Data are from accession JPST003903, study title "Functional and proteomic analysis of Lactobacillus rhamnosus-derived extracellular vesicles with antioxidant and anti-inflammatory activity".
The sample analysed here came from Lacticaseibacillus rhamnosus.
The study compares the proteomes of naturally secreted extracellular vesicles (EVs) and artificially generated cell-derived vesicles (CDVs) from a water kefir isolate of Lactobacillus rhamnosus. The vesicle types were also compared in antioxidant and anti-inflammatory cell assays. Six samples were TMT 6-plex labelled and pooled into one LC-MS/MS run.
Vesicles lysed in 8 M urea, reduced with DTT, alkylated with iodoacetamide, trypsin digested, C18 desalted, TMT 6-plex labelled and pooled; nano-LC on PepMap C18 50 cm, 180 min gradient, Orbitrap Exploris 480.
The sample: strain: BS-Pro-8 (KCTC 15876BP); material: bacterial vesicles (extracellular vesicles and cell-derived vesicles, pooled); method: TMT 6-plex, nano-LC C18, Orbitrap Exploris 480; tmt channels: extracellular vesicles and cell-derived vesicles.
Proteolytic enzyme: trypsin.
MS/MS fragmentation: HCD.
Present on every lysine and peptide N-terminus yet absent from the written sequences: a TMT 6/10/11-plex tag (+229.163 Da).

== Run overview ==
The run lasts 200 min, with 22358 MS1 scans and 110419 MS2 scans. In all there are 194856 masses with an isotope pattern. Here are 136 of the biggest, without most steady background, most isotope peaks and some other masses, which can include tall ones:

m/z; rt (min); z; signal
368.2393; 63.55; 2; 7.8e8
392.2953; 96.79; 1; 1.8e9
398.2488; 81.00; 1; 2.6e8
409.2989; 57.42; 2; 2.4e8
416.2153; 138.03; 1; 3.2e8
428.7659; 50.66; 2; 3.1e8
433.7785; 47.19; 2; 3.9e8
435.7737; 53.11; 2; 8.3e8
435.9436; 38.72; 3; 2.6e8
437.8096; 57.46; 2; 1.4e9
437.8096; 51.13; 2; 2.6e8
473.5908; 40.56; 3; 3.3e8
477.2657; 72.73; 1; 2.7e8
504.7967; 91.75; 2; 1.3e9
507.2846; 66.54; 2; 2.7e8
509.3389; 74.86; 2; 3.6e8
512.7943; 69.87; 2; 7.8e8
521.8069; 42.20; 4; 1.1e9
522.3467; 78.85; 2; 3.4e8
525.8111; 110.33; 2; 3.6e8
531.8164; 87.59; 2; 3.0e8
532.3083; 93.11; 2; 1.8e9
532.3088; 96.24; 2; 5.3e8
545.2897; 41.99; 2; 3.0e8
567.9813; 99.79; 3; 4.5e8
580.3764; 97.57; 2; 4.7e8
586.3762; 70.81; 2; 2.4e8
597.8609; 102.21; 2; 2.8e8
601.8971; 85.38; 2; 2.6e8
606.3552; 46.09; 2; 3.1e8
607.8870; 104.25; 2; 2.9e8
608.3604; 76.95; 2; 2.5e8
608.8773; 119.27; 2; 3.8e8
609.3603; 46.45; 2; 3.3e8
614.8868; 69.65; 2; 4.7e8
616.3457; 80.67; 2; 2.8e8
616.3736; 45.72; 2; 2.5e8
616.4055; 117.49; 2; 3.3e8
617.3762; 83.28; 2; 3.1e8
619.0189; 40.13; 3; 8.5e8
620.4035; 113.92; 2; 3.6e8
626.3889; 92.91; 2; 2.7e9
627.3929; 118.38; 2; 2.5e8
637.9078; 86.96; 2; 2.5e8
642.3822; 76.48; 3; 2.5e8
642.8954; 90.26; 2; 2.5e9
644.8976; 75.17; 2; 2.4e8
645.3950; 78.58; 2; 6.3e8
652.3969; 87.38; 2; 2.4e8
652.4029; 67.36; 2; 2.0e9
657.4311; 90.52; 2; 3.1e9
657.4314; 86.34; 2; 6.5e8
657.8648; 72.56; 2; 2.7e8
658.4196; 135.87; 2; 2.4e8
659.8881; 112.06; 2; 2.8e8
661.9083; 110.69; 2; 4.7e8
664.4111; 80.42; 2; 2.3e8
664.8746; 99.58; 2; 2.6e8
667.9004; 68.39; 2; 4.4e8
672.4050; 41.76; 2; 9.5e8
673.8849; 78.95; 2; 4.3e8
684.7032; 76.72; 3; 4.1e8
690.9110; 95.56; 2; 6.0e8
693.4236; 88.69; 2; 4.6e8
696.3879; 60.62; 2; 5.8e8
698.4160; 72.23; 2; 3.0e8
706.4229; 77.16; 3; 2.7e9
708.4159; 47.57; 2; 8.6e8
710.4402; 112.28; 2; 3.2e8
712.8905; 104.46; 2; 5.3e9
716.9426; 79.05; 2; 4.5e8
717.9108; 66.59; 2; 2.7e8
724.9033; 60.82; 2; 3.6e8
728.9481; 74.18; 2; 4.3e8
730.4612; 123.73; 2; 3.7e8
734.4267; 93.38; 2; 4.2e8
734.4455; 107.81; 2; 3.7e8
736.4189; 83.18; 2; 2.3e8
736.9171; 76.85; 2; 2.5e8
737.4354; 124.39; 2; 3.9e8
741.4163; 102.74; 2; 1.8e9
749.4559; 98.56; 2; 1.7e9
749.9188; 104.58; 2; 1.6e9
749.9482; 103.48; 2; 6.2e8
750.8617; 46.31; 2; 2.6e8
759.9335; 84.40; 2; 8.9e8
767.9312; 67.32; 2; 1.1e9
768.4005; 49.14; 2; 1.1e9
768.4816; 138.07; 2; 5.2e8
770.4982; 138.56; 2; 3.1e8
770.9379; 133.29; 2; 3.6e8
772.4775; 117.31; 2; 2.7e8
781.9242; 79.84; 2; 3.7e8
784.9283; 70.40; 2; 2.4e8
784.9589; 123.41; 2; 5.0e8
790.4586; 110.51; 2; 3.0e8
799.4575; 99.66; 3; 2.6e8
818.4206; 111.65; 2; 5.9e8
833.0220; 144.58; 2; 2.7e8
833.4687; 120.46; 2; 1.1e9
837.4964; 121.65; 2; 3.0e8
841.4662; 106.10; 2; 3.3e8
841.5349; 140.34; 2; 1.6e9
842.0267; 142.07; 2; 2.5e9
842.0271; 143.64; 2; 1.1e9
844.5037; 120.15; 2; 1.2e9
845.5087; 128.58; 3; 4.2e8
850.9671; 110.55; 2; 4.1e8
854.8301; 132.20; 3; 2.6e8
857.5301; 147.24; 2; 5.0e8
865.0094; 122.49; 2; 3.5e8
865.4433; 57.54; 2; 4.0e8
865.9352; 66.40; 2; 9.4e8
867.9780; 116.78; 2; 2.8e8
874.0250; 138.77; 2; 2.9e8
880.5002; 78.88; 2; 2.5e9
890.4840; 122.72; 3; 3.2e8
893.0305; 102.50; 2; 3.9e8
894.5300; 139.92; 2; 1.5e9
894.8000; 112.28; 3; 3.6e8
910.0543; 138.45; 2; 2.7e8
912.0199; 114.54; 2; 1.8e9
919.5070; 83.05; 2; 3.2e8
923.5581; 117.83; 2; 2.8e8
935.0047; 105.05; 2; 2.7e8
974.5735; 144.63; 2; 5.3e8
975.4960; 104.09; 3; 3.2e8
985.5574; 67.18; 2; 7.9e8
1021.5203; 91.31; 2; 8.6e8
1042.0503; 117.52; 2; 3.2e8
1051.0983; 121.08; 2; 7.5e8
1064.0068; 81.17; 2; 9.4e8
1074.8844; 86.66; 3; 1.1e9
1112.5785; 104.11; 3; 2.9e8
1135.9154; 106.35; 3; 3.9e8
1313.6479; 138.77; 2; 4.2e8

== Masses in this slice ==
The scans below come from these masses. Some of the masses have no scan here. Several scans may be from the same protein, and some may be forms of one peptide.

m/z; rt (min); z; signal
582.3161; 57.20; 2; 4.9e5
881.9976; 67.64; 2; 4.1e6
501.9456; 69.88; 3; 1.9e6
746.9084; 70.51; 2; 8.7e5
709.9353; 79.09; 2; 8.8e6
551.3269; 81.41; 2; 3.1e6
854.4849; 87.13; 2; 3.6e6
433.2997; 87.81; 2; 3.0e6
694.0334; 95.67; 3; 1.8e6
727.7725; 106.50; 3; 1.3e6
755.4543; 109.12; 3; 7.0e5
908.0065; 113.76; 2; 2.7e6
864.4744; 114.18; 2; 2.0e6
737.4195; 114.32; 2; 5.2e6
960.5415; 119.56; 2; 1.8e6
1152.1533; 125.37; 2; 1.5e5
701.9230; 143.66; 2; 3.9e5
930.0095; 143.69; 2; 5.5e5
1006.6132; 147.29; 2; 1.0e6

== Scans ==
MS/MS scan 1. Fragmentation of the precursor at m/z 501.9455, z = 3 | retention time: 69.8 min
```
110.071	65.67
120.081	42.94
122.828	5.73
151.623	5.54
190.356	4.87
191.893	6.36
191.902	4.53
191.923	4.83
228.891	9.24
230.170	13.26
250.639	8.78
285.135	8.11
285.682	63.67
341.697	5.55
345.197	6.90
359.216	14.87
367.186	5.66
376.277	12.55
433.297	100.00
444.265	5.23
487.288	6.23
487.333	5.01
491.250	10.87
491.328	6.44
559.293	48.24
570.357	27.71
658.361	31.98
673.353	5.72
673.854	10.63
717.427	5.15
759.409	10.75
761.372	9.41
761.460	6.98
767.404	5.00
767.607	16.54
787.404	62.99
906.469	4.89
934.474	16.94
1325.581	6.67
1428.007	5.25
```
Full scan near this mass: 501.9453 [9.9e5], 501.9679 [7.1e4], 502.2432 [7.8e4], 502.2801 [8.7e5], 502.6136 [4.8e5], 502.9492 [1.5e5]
Top candidate: DVDVEFHGK
Certainty: 99%
Fragment matches:
```
110.071	65.67 (imm. H)
120.081	42.94 (imm. F)
122.828	5.73 (?)
151.623	5.54 (?)
190.356	4.87 (?)
191.893	6.36 (?)
191.902	4.53 (?)
191.923	4.83 (?)
228.891	9.24 (?)
230.170	13.26 (tag ion)
250.639	8.78 (?)
285.135	8.11 (int FH)
285.682	63.67 (y3 2+)
341.697	5.55 (?)
345.197	6.90 (b1)
359.216	14.87 (y4 2+)
367.186	5.66 (?)
376.277	12.55 (y1)
433.297	100.00 (y2)
444.265	5.23 (b2)
487.288	6.23 (?)
487.333	5.01 (?)
491.250	10.87 (?)
491.328	6.44 (?)
559.293	48.24 (b3)
570.357	27.71 (y3)
658.361	31.98 (b4)
673.353	5.72 (?)
673.854	10.63 (?)
717.427	5.15 (y4)
759.409	10.75 (a5)
761.372	9.41 (?)
761.460	6.98 (?)
767.404	5.00 (?)
767.607	16.54 (?)
787.404	62.99 (b5)
906.469	4.89 (?)
934.474	16.94 (b6)
1325.581	6.67 (?)
1428.007	5.25 (?)
```

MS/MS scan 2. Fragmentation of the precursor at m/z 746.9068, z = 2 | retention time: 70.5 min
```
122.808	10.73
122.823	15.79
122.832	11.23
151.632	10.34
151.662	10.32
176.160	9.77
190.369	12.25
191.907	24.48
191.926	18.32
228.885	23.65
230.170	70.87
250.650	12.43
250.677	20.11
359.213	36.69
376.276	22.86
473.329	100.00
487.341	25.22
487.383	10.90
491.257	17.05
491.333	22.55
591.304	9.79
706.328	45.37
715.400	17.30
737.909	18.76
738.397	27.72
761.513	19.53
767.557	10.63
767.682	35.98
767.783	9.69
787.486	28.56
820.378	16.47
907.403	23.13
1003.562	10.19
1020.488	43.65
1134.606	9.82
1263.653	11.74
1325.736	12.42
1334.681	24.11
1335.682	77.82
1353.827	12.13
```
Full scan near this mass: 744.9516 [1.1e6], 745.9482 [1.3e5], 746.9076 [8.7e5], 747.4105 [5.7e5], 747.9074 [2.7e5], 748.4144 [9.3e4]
Top candidate: EMTDNSLPK
Certainty: 99%
Fragment matches:
```
122.808	10.73 (?)
122.823	15.79 (?)
122.832	11.23 (?)
151.632	10.34 (?)
151.662	10.32 (?)
176.160	9.77 (?)
190.369	12.25 (?)
191.907	24.48 (?)
191.926	18.32 (?)
228.885	23.65 (?)
230.170	70.87 (tag ion)
250.650	12.43 (?)
250.677	20.11 (?)
359.213	36.69 (b1)
376.276	22.86 (y1)
473.329	100.00 (y2)
487.341	25.22 (?)
487.383	10.90 (?)
491.257	17.05 (?)
491.333	22.55 (?)
591.304	9.79 (b3)
706.328	45.37 (b4)
715.400	17.30 (?)
737.909	18.76 (parent-H2O 2+)
738.397	27.72 (parent-NH3 2+)
761.513	19.53 (?)
767.557	10.63 (?)
767.682	35.98 (?)
767.783	9.69 (?)
787.486	28.56 (y5)
820.378	16.47 (b5)
907.403	23.13 (b6)
1003.562	10.19 (y7)
1020.488	43.65 (b7)
1134.606	9.82 (y8)
1263.653	11.74 (?)
1325.736	12.42 (?)
1334.681	24.11 (?)
1335.682	77.82 (?)
1353.827	12.13 (?)
```

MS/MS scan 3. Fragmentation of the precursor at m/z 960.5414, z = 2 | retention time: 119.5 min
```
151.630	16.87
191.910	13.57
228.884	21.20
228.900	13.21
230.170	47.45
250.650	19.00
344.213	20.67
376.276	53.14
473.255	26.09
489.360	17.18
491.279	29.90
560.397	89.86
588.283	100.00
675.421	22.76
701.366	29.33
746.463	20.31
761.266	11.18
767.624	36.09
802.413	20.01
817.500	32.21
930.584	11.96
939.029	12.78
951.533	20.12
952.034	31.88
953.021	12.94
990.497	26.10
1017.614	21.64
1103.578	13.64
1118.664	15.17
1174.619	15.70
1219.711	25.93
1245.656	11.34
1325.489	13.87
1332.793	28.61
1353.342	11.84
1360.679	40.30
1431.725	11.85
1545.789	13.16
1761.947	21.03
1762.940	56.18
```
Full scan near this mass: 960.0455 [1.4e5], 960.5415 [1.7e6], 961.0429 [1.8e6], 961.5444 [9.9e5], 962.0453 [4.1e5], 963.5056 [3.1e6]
Top candidate: NEDITTSLAADALK
Certainty: 99%
Fragment matches:
```
151.630	16.87 (?)
191.910	13.57 (?)
228.884	21.20 (?)
228.900	13.21 (?)
230.170	47.45 (tag ion)
250.650	19.00 (?)
344.213	20.67 (b1)
376.276	53.14 (y1)
473.255	26.09 (b2)
489.360	17.18 (y2)
491.279	29.90 (?)
560.397	89.86 (y3)
588.283	100.00 (b3)
675.421	22.76 (y4)
701.366	29.33 (b4)
746.463	20.31 (y5)
761.266	11.18 (?)
767.624	36.09 (?)
802.413	20.01 (b5)
817.500	32.21 (y6)
930.584	11.96 (y7)
939.029	12.78 (?)
951.533	20.12 (parent-H2O 2+)
952.034	31.88 (parent-NH3 2+)
953.021	12.94 (?)
990.497	26.10 (b7)
1017.614	21.64 (y8)
1103.578	13.64 (b8)
1118.664	15.17 (y9)
1174.619	15.70 (b9)
1219.711	25.93 (y10)
1245.656	11.34 (b10)
1325.489	13.87 (?)
1332.793	28.61 (y11)
1353.342	11.84 (?)
1360.679	40.30 (b11)
1431.725	11.85 (b12)
1545.789	13.16 (?)
1761.947	21.03 (?)
1762.940	56.18 (?)
```

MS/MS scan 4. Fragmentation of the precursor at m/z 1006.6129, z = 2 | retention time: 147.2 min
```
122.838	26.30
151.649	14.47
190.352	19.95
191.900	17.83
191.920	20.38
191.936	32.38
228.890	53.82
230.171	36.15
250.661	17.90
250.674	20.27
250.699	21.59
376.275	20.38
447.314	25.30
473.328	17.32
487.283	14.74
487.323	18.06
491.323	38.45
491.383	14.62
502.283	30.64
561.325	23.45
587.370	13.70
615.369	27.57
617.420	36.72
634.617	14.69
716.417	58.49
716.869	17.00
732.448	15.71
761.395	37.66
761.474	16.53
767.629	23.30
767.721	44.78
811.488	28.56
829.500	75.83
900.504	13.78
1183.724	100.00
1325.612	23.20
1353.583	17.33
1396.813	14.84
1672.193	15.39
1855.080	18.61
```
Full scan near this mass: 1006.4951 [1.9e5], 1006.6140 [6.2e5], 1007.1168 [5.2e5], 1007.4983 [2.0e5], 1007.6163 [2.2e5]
Top candidate: SGQLTIPQILDAVAK
Certainty: 99%
Fragment matches:
```
122.838	26.30 (?)
151.649	14.47 (?)
190.352	19.95 (?)
191.900	17.83 (?)
191.920	20.38 (?)
191.936	32.38 (?)
228.890	53.82 (?)
230.171	36.15 (tag ion)
250.661	17.90 (?)
250.674	20.27 (?)
250.699	21.59 (?)
376.275	20.38 (y1)
447.314	25.30 (y2)
473.328	17.32 (?)
487.283	14.74 (?)
487.323	18.06 (?)
491.323	38.45 (?)
491.383	14.62 (?)
502.283	30.64 (b3)
561.325	23.45 (?)
587.370	13.70 (a4)
615.369	27.57 (b4)
617.420	36.72 (y4)
634.617	14.69 (?)
716.417	58.49 (b5)
716.869	17.00 (?)
732.448	15.71 (y5)
761.395	37.66 (?)
761.474	16.53 (?)
767.629	23.30 (?)
767.721	44.78 (?)
811.488	28.56 (b6-H2O)
829.500	75.83 (b6)
900.504	13.78 (?)
1183.724	100.00 (y9)
1325.612	23.20 (?)
1353.583	17.33 (?)
1396.813	14.84 (?)
1672.193	15.39 (?)
1855.080	18.61 (?)
```

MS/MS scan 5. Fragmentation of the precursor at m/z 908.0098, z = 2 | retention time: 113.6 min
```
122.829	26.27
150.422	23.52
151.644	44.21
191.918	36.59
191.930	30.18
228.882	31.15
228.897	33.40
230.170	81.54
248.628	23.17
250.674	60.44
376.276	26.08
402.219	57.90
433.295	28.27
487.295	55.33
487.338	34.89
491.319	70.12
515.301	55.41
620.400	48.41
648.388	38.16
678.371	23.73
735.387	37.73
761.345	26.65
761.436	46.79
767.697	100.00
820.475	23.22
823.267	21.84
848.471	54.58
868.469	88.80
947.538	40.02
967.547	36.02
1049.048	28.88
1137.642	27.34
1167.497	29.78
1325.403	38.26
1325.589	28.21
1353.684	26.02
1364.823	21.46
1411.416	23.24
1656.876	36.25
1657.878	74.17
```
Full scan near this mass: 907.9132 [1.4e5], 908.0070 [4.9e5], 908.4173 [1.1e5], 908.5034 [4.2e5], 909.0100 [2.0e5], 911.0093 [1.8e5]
Top candidate: GDIYGIVGYSGAGK
Certainty: 99%
Fragment matches:
```
122.829	26.27 (?)
150.422	23.52 (?)
151.644	44.21 (?)
191.918	36.59 (?)
191.930	30.18 (?)
228.882	31.15 (?)
228.897	33.40 (?)
230.170	81.54 (tag ion)
248.628	23.17 (?)
250.674	60.44 (?)
376.276	26.08 (y1)
402.219	57.90 (b2)
433.295	28.27 (y2)
487.295	55.33 (?)
487.338	34.89 (?)
491.319	70.12 (?)
515.301	55.41 (b3)
620.400	48.41 (?)
648.388	38.16 (y5)
678.371	23.73 (b4)
735.387	37.73 (b5)
761.345	26.65 (?)
761.436	46.79 (?)
767.697	100.00 (?)
820.475	23.22 (a6)
823.267	21.84 (?)
848.471	54.58 (b6)
868.469	88.80 (y7)
947.538	40.02 (b7)
967.547	36.02 (y8)
1049.048	28.88 (?)
1137.642	27.34 (y10)
1167.497	29.78 (?)
1325.403	38.26 (?)
1325.589	28.21 (?)
1353.684	26.02 (?)
1364.823	21.46 (?)
1411.416	23.24 (?)
1656.876	36.25 (?)
1657.878	74.17 (?)
```

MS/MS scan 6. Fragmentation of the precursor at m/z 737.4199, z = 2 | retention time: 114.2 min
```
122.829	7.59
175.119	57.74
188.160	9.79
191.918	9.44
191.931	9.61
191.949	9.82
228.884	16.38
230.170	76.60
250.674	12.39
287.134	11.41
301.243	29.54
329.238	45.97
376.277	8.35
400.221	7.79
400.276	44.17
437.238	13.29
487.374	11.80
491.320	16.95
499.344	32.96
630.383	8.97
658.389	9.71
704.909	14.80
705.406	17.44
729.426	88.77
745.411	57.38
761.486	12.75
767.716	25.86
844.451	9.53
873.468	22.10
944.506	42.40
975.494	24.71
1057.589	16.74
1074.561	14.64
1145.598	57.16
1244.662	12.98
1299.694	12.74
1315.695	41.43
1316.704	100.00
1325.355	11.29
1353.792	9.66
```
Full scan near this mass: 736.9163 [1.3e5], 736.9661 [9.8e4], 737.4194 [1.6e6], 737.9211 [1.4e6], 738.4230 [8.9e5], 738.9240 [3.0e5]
Top candidate: VAVMDAGAIIER
Certainty: 99%
Fragment matches:
```
122.829	7.59 (?)
175.119	57.74 (y1)
188.160	9.79 (?)
191.918	9.44 (?)
191.931	9.61 (?)
191.949	9.82 (?)
228.884	16.38 (?)
230.170	76.60 (tag ion)
250.674	12.39 (?)
287.134	11.41 (y2-NH3)
301.243	29.54 (a1)
329.238	45.97 (b1)
376.277	8.35 (?)
400.221	7.79 (y3-NH3)
400.276	44.17 (b2)
437.238	13.29 (?)
487.374	11.80 (?)
491.320	16.95 (?)
499.344	32.96 (b3)
630.383	8.97 (b4)
658.389	9.71 (y6)
704.909	14.80 (?)
705.406	17.44 (?)
729.426	88.77 (y7)
745.411	57.38 (b5)
761.486	12.75 (?)
767.716	25.86 (?)
844.451	9.53 (y8)
873.468	22.10 (b7)
944.506	42.40 (b8)
975.494	24.71 (y9)
1057.589	16.74 (b9)
1074.561	14.64 (y10)
1145.598	57.16 (y11)
1244.662	12.98 (?)
1299.694	12.74 (?)
1315.695	41.43 (?)
1316.704	100.00 (?)
1325.355	11.29 (?)
1353.792	9.66 (?)
```

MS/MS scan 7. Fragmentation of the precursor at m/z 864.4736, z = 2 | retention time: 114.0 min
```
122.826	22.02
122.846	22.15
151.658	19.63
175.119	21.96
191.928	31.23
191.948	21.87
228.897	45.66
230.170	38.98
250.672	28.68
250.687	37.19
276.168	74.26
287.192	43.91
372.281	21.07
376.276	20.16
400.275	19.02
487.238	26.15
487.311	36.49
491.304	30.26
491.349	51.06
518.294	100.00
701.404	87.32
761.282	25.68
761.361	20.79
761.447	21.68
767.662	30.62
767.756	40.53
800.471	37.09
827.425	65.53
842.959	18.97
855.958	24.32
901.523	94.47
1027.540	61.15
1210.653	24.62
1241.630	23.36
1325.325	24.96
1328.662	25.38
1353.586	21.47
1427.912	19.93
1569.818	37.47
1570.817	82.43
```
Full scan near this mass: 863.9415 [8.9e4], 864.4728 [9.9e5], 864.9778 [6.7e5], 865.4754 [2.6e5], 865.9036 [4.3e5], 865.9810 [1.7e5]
Top candidate: GLSVDVTPPDLETR
Certainty: 99%
Fragment matches:
```
122.826	22.02 (?)
122.846	22.15 (?)
151.658	19.63 (?)
175.119	21.96 (y1)
191.928	31.23 (?)
191.948	21.87 (?)
228.897	45.66 (?)
230.170	38.98 (tag ion)
250.672	28.68 (?)
250.687	37.19 (?)
276.168	74.26 (y2)
287.192	43.91 (b1)
372.281	21.07 (a2)
376.276	20.16 (?)
400.275	19.02 (b2)
487.238	26.15 (?)
487.311	36.49 (b3)
491.304	30.26 (?)
491.349	51.06 (?)
518.294	100.00 (y4)
701.404	87.32 (b5)
761.282	25.68 (?)
761.361	20.79 (?)
761.447	21.68 (?)
767.662	30.62 (?)
767.756	40.53 (?)
800.471	37.09 (b6)
827.425	65.53 (y7)
842.959	18.97 (?)
855.958	24.32 (parent-NH3 2+)
901.523	94.47 (b7)
1027.540	61.15 (y9)
1210.653	24.62 (b10)
1241.630	23.36 (y11)
1325.325	24.96 (?)
1328.662	25.38 (y12)
1353.586	21.47 (?)
1427.912	19.93 (?)
1569.818	37.47 (?)
1570.817	82.43 (?)
```

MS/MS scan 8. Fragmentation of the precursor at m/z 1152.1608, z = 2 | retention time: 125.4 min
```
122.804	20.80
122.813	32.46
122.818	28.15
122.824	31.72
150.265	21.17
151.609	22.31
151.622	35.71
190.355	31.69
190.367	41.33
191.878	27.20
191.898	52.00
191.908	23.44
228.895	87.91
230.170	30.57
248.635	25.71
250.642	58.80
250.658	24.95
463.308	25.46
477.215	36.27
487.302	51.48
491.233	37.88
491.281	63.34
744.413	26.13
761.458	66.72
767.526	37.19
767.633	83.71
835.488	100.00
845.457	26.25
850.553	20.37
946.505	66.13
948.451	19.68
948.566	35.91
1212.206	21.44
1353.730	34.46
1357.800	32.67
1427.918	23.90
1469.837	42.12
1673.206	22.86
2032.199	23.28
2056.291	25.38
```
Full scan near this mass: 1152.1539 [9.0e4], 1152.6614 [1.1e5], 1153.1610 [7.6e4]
Top candidate: GETVQTTPQALLPGAFSK
Certainty: 80%
Fragment matches:
```
122.804	20.80 (?)
122.813	32.46 (?)
122.818	28.15 (?)
122.824	31.72 (?)
150.265	21.17 (?)
151.609	22.31 (?)
151.622	35.71 (?)
190.355	31.69 (?)
190.367	41.33 (?)
191.878	27.20 (?)
191.898	52.00 (?)
191.908	23.44 (?)
228.895	87.91 (?)
230.170	30.57 (tag ion)
248.635	25.71 (?)
250.642	58.80 (?)
250.658	24.95 (?)
463.308	25.46 (y2)
477.215	36.27 (?)
487.302	51.48 (?)
491.233	37.88 (?)
491.281	63.34 (?)
744.413	26.13 (b5)
761.458	66.72 (?)
767.526	37.19 (?)
767.633	83.71 (?)
835.488	100.00 (y6)
845.457	26.25 (b6)
850.553	20.37 (?)
946.505	66.13 (b7)
948.451	19.68 (?)
948.566	35.91 (y7)
1212.206	21.44 (?)
1353.730	34.46 (?)
1357.800	32.67 (y11)
1427.918	23.90 (?)
1469.837	42.12 (?)
1673.206	22.86 (?)
2032.199	23.28 (?)
2056.291	25.38 (?)
```

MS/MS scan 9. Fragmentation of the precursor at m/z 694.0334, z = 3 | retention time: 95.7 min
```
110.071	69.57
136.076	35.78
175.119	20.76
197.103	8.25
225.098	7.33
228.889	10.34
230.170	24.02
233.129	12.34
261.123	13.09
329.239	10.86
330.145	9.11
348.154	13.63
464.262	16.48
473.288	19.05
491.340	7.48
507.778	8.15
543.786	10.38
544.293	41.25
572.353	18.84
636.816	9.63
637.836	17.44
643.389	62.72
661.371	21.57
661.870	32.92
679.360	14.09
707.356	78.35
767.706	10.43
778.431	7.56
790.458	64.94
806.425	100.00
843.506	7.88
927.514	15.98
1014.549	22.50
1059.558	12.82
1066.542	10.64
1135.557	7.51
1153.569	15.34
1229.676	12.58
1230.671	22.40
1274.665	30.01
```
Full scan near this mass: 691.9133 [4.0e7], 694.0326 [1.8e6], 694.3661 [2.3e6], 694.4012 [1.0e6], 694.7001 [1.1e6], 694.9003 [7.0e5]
Top candidate: ENAYVPYSHFAVGAAVR
Certainty: 99%
Fragment matches:
```
110.071	69.57 (imm. H)
136.076	35.78 (imm. Y)
175.119	20.76 (y1)
197.103	8.25 (int SH-CO)
225.098	7.33 (int SH)
228.889	10.34 (?)
230.170	24.02 (tag ion)
233.129	12.34 (int PY-CO)
261.123	13.09 (int PY)
329.239	10.86 (?)
330.145	9.11 (int PYS-H2O)
348.154	13.63 (int PYS)
464.262	16.48 (y9 2+)
473.288	19.05 (y5)
491.340	7.48 (?)
507.778	8.15 (y10 2+)
543.786	10.38 (?)
544.293	41.25 (b3)
572.353	18.84 (y6)
636.816	9.63 (b9-H2O 2+)
637.836	17.44 (y12 2+)
643.389	62.72 (y7)
661.371	21.57 (?)
661.870	32.92 (?)
679.360	14.09 (a4)
707.356	78.35 (b4)
767.706	10.43 (?)
778.431	7.56 (a5)
790.458	64.94 (y8)
806.425	100.00 (b5)
843.506	7.88 (?)
927.514	15.98 (y9)
1014.549	22.50 (y10)
1059.558	12.82 (?)
1066.542	10.64 (b7)
1135.557	7.51 (b8-H2O)
1153.569	15.34 (b8)
1229.676	12.58 (?)
1230.671	22.40 (?)
1274.665	30.01 (y12)
```

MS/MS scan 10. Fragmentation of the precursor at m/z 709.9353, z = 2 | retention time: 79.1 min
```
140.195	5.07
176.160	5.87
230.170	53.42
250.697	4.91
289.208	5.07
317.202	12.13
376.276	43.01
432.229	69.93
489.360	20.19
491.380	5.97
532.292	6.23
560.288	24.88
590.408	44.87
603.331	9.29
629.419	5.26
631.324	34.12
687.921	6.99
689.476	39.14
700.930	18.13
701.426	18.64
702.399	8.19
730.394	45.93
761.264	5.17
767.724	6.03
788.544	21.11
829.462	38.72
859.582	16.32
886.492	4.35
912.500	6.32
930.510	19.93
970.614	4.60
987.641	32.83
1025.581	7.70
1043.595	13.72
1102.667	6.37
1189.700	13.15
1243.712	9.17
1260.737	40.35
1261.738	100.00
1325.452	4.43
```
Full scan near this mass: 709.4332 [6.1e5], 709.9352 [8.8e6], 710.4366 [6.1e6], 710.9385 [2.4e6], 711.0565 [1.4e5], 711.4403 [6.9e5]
Top candidate: SDQAVVTLK
Certainty: 99%
Fragment matches:
```
140.195	5.07 (?)
176.160	5.87 (?)
230.170	53.42 (tag ion)
250.697	4.91 (?)
289.208	5.07 (a1)
317.202	12.13 (b1)
376.276	43.01 (y1)
432.229	69.93 (b2)
489.360	20.19 (y2)
491.380	5.97 (?)
532.292	6.23 (a3)
560.288	24.88 (b3)
590.408	44.87 (y3)
603.331	9.29 (a4)
629.419	5.26 (?)
631.324	34.12 (b4)
687.921	6.99 (?)
689.476	39.14 (y4)
700.930	18.13 (parent-H2O 2+)
701.426	18.64 (parent-NH3 2+)
702.399	8.19 (a5)
730.394	45.93 (b5)
761.264	5.17 (?)
767.724	6.03 (?)
788.544	21.11 (y5)
829.462	38.72 (b6)
859.582	16.32 (y6)
886.492	4.35 (?)
912.500	6.32 (b7-H2O)
930.510	19.93 (b7)
970.614	4.60 (y7-NH3)
987.641	32.83 (y7)
1025.581	7.70 (b8-H2O)
1043.595	13.72 (b8)
1102.667	6.37 (y8)
1189.700	13.15 (?)
1243.712	9.17 (?)
1260.737	40.35 (?)
1261.738	100.00 (?)
1325.452	4.43 (?)
```

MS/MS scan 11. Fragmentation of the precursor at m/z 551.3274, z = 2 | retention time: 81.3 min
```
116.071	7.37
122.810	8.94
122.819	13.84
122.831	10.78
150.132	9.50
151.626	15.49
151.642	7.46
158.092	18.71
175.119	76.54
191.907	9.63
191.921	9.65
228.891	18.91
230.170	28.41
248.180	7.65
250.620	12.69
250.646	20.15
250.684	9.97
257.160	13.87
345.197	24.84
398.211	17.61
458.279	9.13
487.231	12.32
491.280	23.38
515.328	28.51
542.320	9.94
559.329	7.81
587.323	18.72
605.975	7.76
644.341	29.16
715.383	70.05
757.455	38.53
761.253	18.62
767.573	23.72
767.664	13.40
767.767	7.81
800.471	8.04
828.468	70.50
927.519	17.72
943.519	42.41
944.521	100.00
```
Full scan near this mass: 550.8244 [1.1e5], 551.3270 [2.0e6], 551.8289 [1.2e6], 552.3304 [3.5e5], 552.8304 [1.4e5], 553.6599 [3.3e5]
Top candidate: DLEGALVR
Certainty: 95%
Fragment matches:
```
116.071	7.37 (?)
122.810	8.94 (?)
122.819	13.84 (?)
122.831	10.78 (?)
150.132	9.50 (?)
151.626	15.49 (?)
151.642	7.46 (?)
158.092	18.71 (y1-NH3)
175.119	76.54 (y1)
191.907	9.63 (?)
191.921	9.65 (?)
228.891	18.91 (?)
230.170	28.41 (tag ion)
248.180	7.65 (?)
250.620	12.69 (?)
250.646	20.15 (?)
250.684	9.97 (?)
257.160	13.87 (y2-NH3)
345.197	24.84 (b1)
398.211	17.61 (?)
458.279	9.13 (b2)
487.231	12.32 (?)
491.280	23.38 (?)
515.328	28.51 (y5)
542.320	9.94 (parent-H2O 2+)
559.329	7.81 (a3)
587.323	18.72 (b3)
605.975	7.76 (?)
644.341	29.16 (b4)
715.383	70.05 (b5)
757.455	38.53 (y7)
761.253	18.62 (?)
767.573	23.72 (?)
767.664	13.40 (?)
767.767	7.81 (?)
800.471	8.04 (a6)
828.468	70.50 (b6)
927.519	17.72 (b7)
943.519	42.41 (?)
944.521	100.00 (?)
```

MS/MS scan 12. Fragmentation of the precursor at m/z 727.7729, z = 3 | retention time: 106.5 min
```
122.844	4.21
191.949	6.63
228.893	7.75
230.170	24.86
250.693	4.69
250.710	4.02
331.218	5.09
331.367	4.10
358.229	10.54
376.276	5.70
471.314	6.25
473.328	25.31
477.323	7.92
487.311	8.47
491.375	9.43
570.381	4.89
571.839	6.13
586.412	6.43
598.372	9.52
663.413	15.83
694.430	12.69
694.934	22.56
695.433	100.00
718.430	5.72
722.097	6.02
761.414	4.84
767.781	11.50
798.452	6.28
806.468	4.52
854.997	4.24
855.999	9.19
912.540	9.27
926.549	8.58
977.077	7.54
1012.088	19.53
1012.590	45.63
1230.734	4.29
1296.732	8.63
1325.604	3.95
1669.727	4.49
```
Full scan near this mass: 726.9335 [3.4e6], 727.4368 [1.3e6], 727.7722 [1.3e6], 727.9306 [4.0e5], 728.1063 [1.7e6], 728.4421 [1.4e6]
Top candidate: QIVLTSDRLPNEIPK
Certainty: 99%
Fragment matches:
```
122.844	4.21 (?)
191.949	6.63 (?)
228.893	7.75 (?)
230.170	24.86 (tag ion)
250.693	4.69 (?)
250.710	4.02 (?)
331.218	5.09 (?)
331.367	4.10 (?)
358.229	10.54 (b1)
376.276	5.70 (y1)
471.314	6.25 (b2)
473.328	25.31 (y2)
477.323	7.92 (?)
487.311	8.47 (?)
491.375	9.43 (?)
570.381	4.89 (b3)
571.839	6.13 (b8 2+)
586.412	6.43 (y3)
598.372	9.52 (y8 2+)
663.413	15.83 (?)
694.430	12.69 (?)
694.934	22.56 (?)
695.433	100.00 (?)
718.430	5.72 (?)
722.097	6.02 (parent-NH3 3+)
761.414	4.84 (?)
767.781	11.50 (?)
798.452	6.28 (b12 2+)
806.468	4.52 (y12 2+)
854.997	4.24 (b13 2+)
855.999	9.19 (y13 2+)
912.540	9.27 (y14 2+)
926.549	8.58 (y6)
977.077	7.54 (?)
1012.088	19.53 (?)
1012.590	45.63 (?)
1230.734	4.29 (?)
1296.732	8.63 (?)
1325.604	3.95 (?)
1669.727	4.49 (?)
```

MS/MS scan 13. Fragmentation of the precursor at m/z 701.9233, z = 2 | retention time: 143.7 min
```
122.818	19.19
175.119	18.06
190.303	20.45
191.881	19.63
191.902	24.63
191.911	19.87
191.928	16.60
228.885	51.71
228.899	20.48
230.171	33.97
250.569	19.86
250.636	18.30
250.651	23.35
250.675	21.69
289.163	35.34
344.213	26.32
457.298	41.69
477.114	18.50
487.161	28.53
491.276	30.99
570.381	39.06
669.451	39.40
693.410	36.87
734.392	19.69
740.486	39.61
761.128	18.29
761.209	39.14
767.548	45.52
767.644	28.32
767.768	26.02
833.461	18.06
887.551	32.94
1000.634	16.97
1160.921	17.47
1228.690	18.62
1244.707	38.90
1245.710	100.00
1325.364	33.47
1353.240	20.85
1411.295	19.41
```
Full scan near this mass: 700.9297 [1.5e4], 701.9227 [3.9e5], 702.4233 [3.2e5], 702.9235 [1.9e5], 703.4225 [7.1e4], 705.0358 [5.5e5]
Top candidate: NLLVAFLNNR
Certainty: 99%
Fragment matches:
```
122.818	19.19 (?)
175.119	18.06 (y1)
190.303	20.45 (?)
191.881	19.63 (?)
191.902	24.63 (?)
191.911	19.87 (?)
191.928	16.60 (?)
228.885	51.71 (?)
228.899	20.48 (?)
230.171	33.97 (tag ion)
250.569	19.86 (?)
250.636	18.30 (?)
250.651	23.35 (?)
250.675	21.69 (?)
289.163	35.34 (y2)
344.213	26.32 (b1)
457.298	41.69 (b2)
477.114	18.50 (?)
487.161	28.53 (?)
491.276	30.99 (?)
570.381	39.06 (b3)
669.451	39.40 (b4)
693.410	36.87 (parent-NH3 2+)
734.392	19.69 (y6)
740.486	39.61 (b5)
761.128	18.29 (?)
761.209	39.14 (?)
767.548	45.52 (?)
767.644	28.32 (?)
767.768	26.02 (?)
833.461	18.06 (y7)
887.551	32.94 (b6)
1000.634	16.97 (b7)
1160.921	17.47 (?)
1228.690	18.62 (?)
1244.707	38.90 (?)
1245.710	100.00 (?)
1325.364	33.47 (?)
1353.240	20.85 (?)
1411.295	19.41 (?)
```

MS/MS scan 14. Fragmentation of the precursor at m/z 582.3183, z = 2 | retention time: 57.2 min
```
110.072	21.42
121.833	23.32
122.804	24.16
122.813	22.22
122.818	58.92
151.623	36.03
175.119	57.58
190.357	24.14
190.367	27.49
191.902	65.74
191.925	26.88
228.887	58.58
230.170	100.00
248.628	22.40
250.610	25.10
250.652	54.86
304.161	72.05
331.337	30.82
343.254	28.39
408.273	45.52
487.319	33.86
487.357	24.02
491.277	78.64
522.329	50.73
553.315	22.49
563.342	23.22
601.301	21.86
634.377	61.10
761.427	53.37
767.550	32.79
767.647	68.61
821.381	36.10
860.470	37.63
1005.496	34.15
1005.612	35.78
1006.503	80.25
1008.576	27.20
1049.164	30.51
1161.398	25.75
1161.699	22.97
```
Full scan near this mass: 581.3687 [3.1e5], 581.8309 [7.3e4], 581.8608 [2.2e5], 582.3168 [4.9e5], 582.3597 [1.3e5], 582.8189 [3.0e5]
Top candidate: LGYAPEER
Certainty: 99%
Fragment matches:
```
110.072	21.42 (?)
121.833	23.32 (?)
122.804	24.16 (?)
122.813	22.22 (?)
122.818	58.92 (?)
151.623	36.03 (?)
175.119	57.58 (y1)
190.357	24.14 (?)
190.367	27.49 (?)
191.902	65.74 (?)
191.925	26.88 (?)
228.887	58.58 (?)
230.170	100.00 (tag ion)
248.628	22.40 (?)
250.610	25.10 (?)
250.652	54.86 (?)
304.161	72.05 (y2)
331.337	30.82 (?)
343.254	28.39 (b1)
408.273	45.52 (?)
487.319	33.86 (?)
487.357	24.02 (?)
491.277	78.64 (?)
522.329	50.73 (?)
553.315	22.49 (?)
563.342	23.22 (b3)
601.301	21.86 (y5)
634.377	61.10 (b4)
761.427	53.37 (?)
767.550	32.79 (?)
767.647	68.61 (?)
821.381	36.10 (y7)
860.470	37.63 (b6)
1005.496	34.15 (?)
1005.612	35.78 (?)
1006.503	80.25 (?)
1008.576	27.20 (?)
1049.164	30.51 (?)
1161.398	25.75 (?)
1161.699	22.97 (?)
```

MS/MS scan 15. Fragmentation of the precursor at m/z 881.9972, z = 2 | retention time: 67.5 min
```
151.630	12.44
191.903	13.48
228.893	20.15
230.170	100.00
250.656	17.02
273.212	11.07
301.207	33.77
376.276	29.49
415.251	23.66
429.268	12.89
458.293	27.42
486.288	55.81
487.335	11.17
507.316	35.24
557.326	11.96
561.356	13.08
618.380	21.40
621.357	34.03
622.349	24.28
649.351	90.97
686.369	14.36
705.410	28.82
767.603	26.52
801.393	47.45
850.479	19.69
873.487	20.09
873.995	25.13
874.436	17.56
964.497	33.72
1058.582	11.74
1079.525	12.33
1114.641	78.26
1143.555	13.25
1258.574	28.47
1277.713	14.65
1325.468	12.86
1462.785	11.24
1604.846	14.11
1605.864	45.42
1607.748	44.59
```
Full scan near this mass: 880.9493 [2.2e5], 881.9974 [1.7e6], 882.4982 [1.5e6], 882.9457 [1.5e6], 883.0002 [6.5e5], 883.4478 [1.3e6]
Top candidate: ANAYPAQLSGGQK
Certainty: 99%
Fragment matches:
```
151.630	12.44 (?)
191.903	13.48 (?)
228.893	20.15 (?)
230.170	100.00 (tag ion)
250.656	17.02 (?)
273.212	11.07 (a1)
301.207	33.77 (b1)
376.276	29.49 (y1)
415.251	23.66 (b2)
429.268	12.89 (?)
458.293	27.42 (a3)
486.288	55.81 (b3)
487.335	11.17 (?)
507.316	35.24 (?)
557.326	11.96 (?)
561.356	13.08 (y3)
618.380	21.40 (y4)
621.357	34.03 (a4)
622.349	24.28 (?)
649.351	90.97 (b4)
686.369	14.36 (?)
705.410	28.82 (y5)
767.603	26.52 (?)
801.393	47.45 (?)
850.479	19.69 (?)
873.487	20.09 (parent-NH3 2+)
873.995	25.13 (parent-NH3 2+ iso1)
874.436	17.56 (?)
964.497	33.72 (?)
1058.582	11.74 (b8)
1079.525	12.33 (?)
1114.641	78.26 (y9)
1143.555	13.25 (?)
1258.574	28.47 (?)
1277.713	14.65 (y10)
1325.468	12.86 (?)
1462.785	11.24 (y12)
1604.846	14.11 (?)
1605.864	45.42 (?)
1607.748	44.59 (?)
```

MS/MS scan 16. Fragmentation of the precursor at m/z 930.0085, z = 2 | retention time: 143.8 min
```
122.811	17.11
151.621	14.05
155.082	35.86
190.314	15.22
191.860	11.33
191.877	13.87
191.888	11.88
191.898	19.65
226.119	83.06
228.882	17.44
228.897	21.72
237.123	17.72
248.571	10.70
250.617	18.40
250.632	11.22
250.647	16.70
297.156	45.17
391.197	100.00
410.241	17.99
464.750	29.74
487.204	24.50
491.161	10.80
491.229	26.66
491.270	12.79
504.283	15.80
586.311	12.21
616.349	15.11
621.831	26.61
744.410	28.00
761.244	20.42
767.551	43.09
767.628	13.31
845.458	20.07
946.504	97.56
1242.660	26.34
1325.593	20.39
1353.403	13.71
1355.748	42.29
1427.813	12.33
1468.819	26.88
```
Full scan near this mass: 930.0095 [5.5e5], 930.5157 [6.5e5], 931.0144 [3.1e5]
Top candidate: GETVQTTPQALLPGAF
Certainty: 99%
Fragment matches:
```
122.811	17.11 (?)
151.621	14.05 (?)
155.082	35.86 (?)
190.314	15.22 (?)
191.860	11.33 (?)
191.877	13.87 (?)
191.888	11.88 (?)
191.898	19.65 (?)
226.119	83.06 (int PGA)
228.882	17.44 (?)
228.897	21.72 (?)
237.123	17.72 (y2)
248.571	10.70 (?)
250.617	18.40 (?)
250.632	11.22 (?)
250.647	16.70 (?)
297.156	45.17 (int PQA)
391.197	100.00 (y4)
410.241	17.99 (int PQAL)
464.750	29.74 (?)
487.204	24.50 (?)
491.161	10.80 (?)
491.229	26.66 (?)
491.270	12.79 (?)
504.283	15.80 (y5)
586.311	12.21 (?)
616.349	15.11 (b4)
621.831	26.61 (?)
744.410	28.00 (b5)
761.244	20.42 (?)
767.551	43.09 (?)
767.628	13.31 (?)
845.458	20.07 (b6)
946.504	97.56 (b7)
1242.660	26.34 (b10)
1325.593	20.39 (?)
1353.403	13.71 (?)
1355.748	42.29 (b11)
1427.813	12.33 (?)
1468.819	26.88 (b12)
```

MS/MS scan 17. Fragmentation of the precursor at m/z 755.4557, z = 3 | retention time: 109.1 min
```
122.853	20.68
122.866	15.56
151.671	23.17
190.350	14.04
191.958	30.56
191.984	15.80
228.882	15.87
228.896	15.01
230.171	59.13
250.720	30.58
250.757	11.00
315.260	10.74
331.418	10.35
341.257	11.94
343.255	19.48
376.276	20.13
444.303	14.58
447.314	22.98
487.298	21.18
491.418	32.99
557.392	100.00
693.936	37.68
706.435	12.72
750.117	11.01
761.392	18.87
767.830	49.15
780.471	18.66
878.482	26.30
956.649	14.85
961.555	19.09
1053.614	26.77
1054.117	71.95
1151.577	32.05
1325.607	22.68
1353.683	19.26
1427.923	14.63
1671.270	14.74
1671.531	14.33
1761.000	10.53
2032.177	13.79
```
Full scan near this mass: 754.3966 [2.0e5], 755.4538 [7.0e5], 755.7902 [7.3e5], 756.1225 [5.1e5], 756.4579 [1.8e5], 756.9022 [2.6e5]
Top candidate: LTYVGDSADKPLVAK
Certainty: 99%
Fragment matches:
```
122.853	20.68 (?)
122.866	15.56 (?)
151.671	23.17 (?)
190.350	14.04 (?)
191.958	30.56 (?)
191.984	15.80 (?)
228.882	15.87 (?)
228.896	15.01 (?)
230.171	59.13 (tag ion)
250.720	30.58 (?)
250.757	11.00 (?)
315.260	10.74 (a1)
331.418	10.35 (?)
341.257	11.94 (?)
343.255	19.48 (b1)
376.276	20.13 (y1)
444.303	14.58 (b2)
447.314	22.98 (y2)
487.298	21.18 (?)
491.418	32.99 (?)
557.392	100.00 (y6 2+)
693.936	37.68 (y9 2+)
706.435	12.72 (b4)
750.117	11.01 (?)
761.392	18.87 (?)
767.830	49.15 (?)
780.471	18.66 (?)
878.482	26.30 (b6)
956.649	14.85 (?)
961.555	19.09 (y14 2+)
1053.614	26.77 (?)
1054.117	71.95 (?)
1151.577	32.05 (b9)
1325.607	22.68 (?)
1353.683	19.26 (?)
1427.923	14.63 (?)
1671.270	14.74 (?)
1671.531	14.33 (?)
1761.000	10.53 (?)
2032.177	13.79 (?)
```

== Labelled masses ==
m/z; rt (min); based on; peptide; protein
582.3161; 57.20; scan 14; LGYAPEER; dnaG
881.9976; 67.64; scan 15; ANAYPAQLSGGQK; Methionine ABC transporter ATP-binding protein (A0AAP8J327)
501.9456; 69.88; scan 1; DVDVEFHGK; Methionine ABC transporter ATP-binding protein (A0AAP8J327)
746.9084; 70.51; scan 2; EMTDNSLPK; dnaA
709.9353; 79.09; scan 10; SDQAVVTLK; Methionine ABC transporter ATP-binding protein (A0AAP8J327)
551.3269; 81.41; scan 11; DLEGALVR; dnaA
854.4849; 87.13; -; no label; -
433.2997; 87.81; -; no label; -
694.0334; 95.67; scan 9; ENAYVPYSHFAVGAAVR; Cytidine deaminase (A0A0D6UC51)
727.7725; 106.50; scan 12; QIVLTSDRLPNEIPK; dnaA
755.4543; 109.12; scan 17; LTYVGDSADKPLVAK; Methionine ABC transporter ATP-binding protein (A0AAP8J327)
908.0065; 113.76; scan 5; GDIYGIVGYSGAGK; Methionine ABC transporter ATP-binding protein (A0AAP8J327)
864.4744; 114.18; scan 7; GLSVDVTPPDLETR; dnaA
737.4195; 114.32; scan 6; VAVMDAGAIIER; Methionine ABC transporter ATP-binding protein (A0AAP8J327)
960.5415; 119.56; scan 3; NEDITTSLAADALK; dnaA
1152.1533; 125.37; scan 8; GETVQTTPQALLPGAFSK (uncertain); Cytidine deaminase (A0A0D6UC51), if the peptide is right
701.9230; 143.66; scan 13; NLLVAFLNNR; dnaG
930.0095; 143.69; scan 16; GETVQTTPQALLPGAF; Cytidine deaminase (A0A0D6UC51)
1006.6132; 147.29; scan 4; SGQLTIPQILDAVAK; dnaA

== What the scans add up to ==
- Scans 1, 5, 6, 10, 15 and 17: 6 peptides of Methionine ABC transporter ATP-binding protein (CYJ91_03335, A0AAP8J327). These scans cover residues 2-19, 36-49, 138-150, 215-226 and 276-290 of its 350 residues.
- Scans 2, 3, 4, 7, 11 and 12: 6 peptides of Chromosomal replication initiator protein DnaA (dnaA, A0A0E3CMB7). These scans cover residues 242-256, 268-281, 314-321, 330-343, 351-365 and 396-404 of its 449 residues.
- Scans 9 and 16: 2 peptides of Cytidine deaminase (BWR10_07310, A0A0D6UC51). These scans cover residues 14-30 and 108-123 of its 130 residues. Scan 8 may belong here too.
- Scans 13 and 14: 2 peptides of DNA primase (dnaG, A0A7Y7QGL5). These scans cover residues 154-171 of its 589 residues.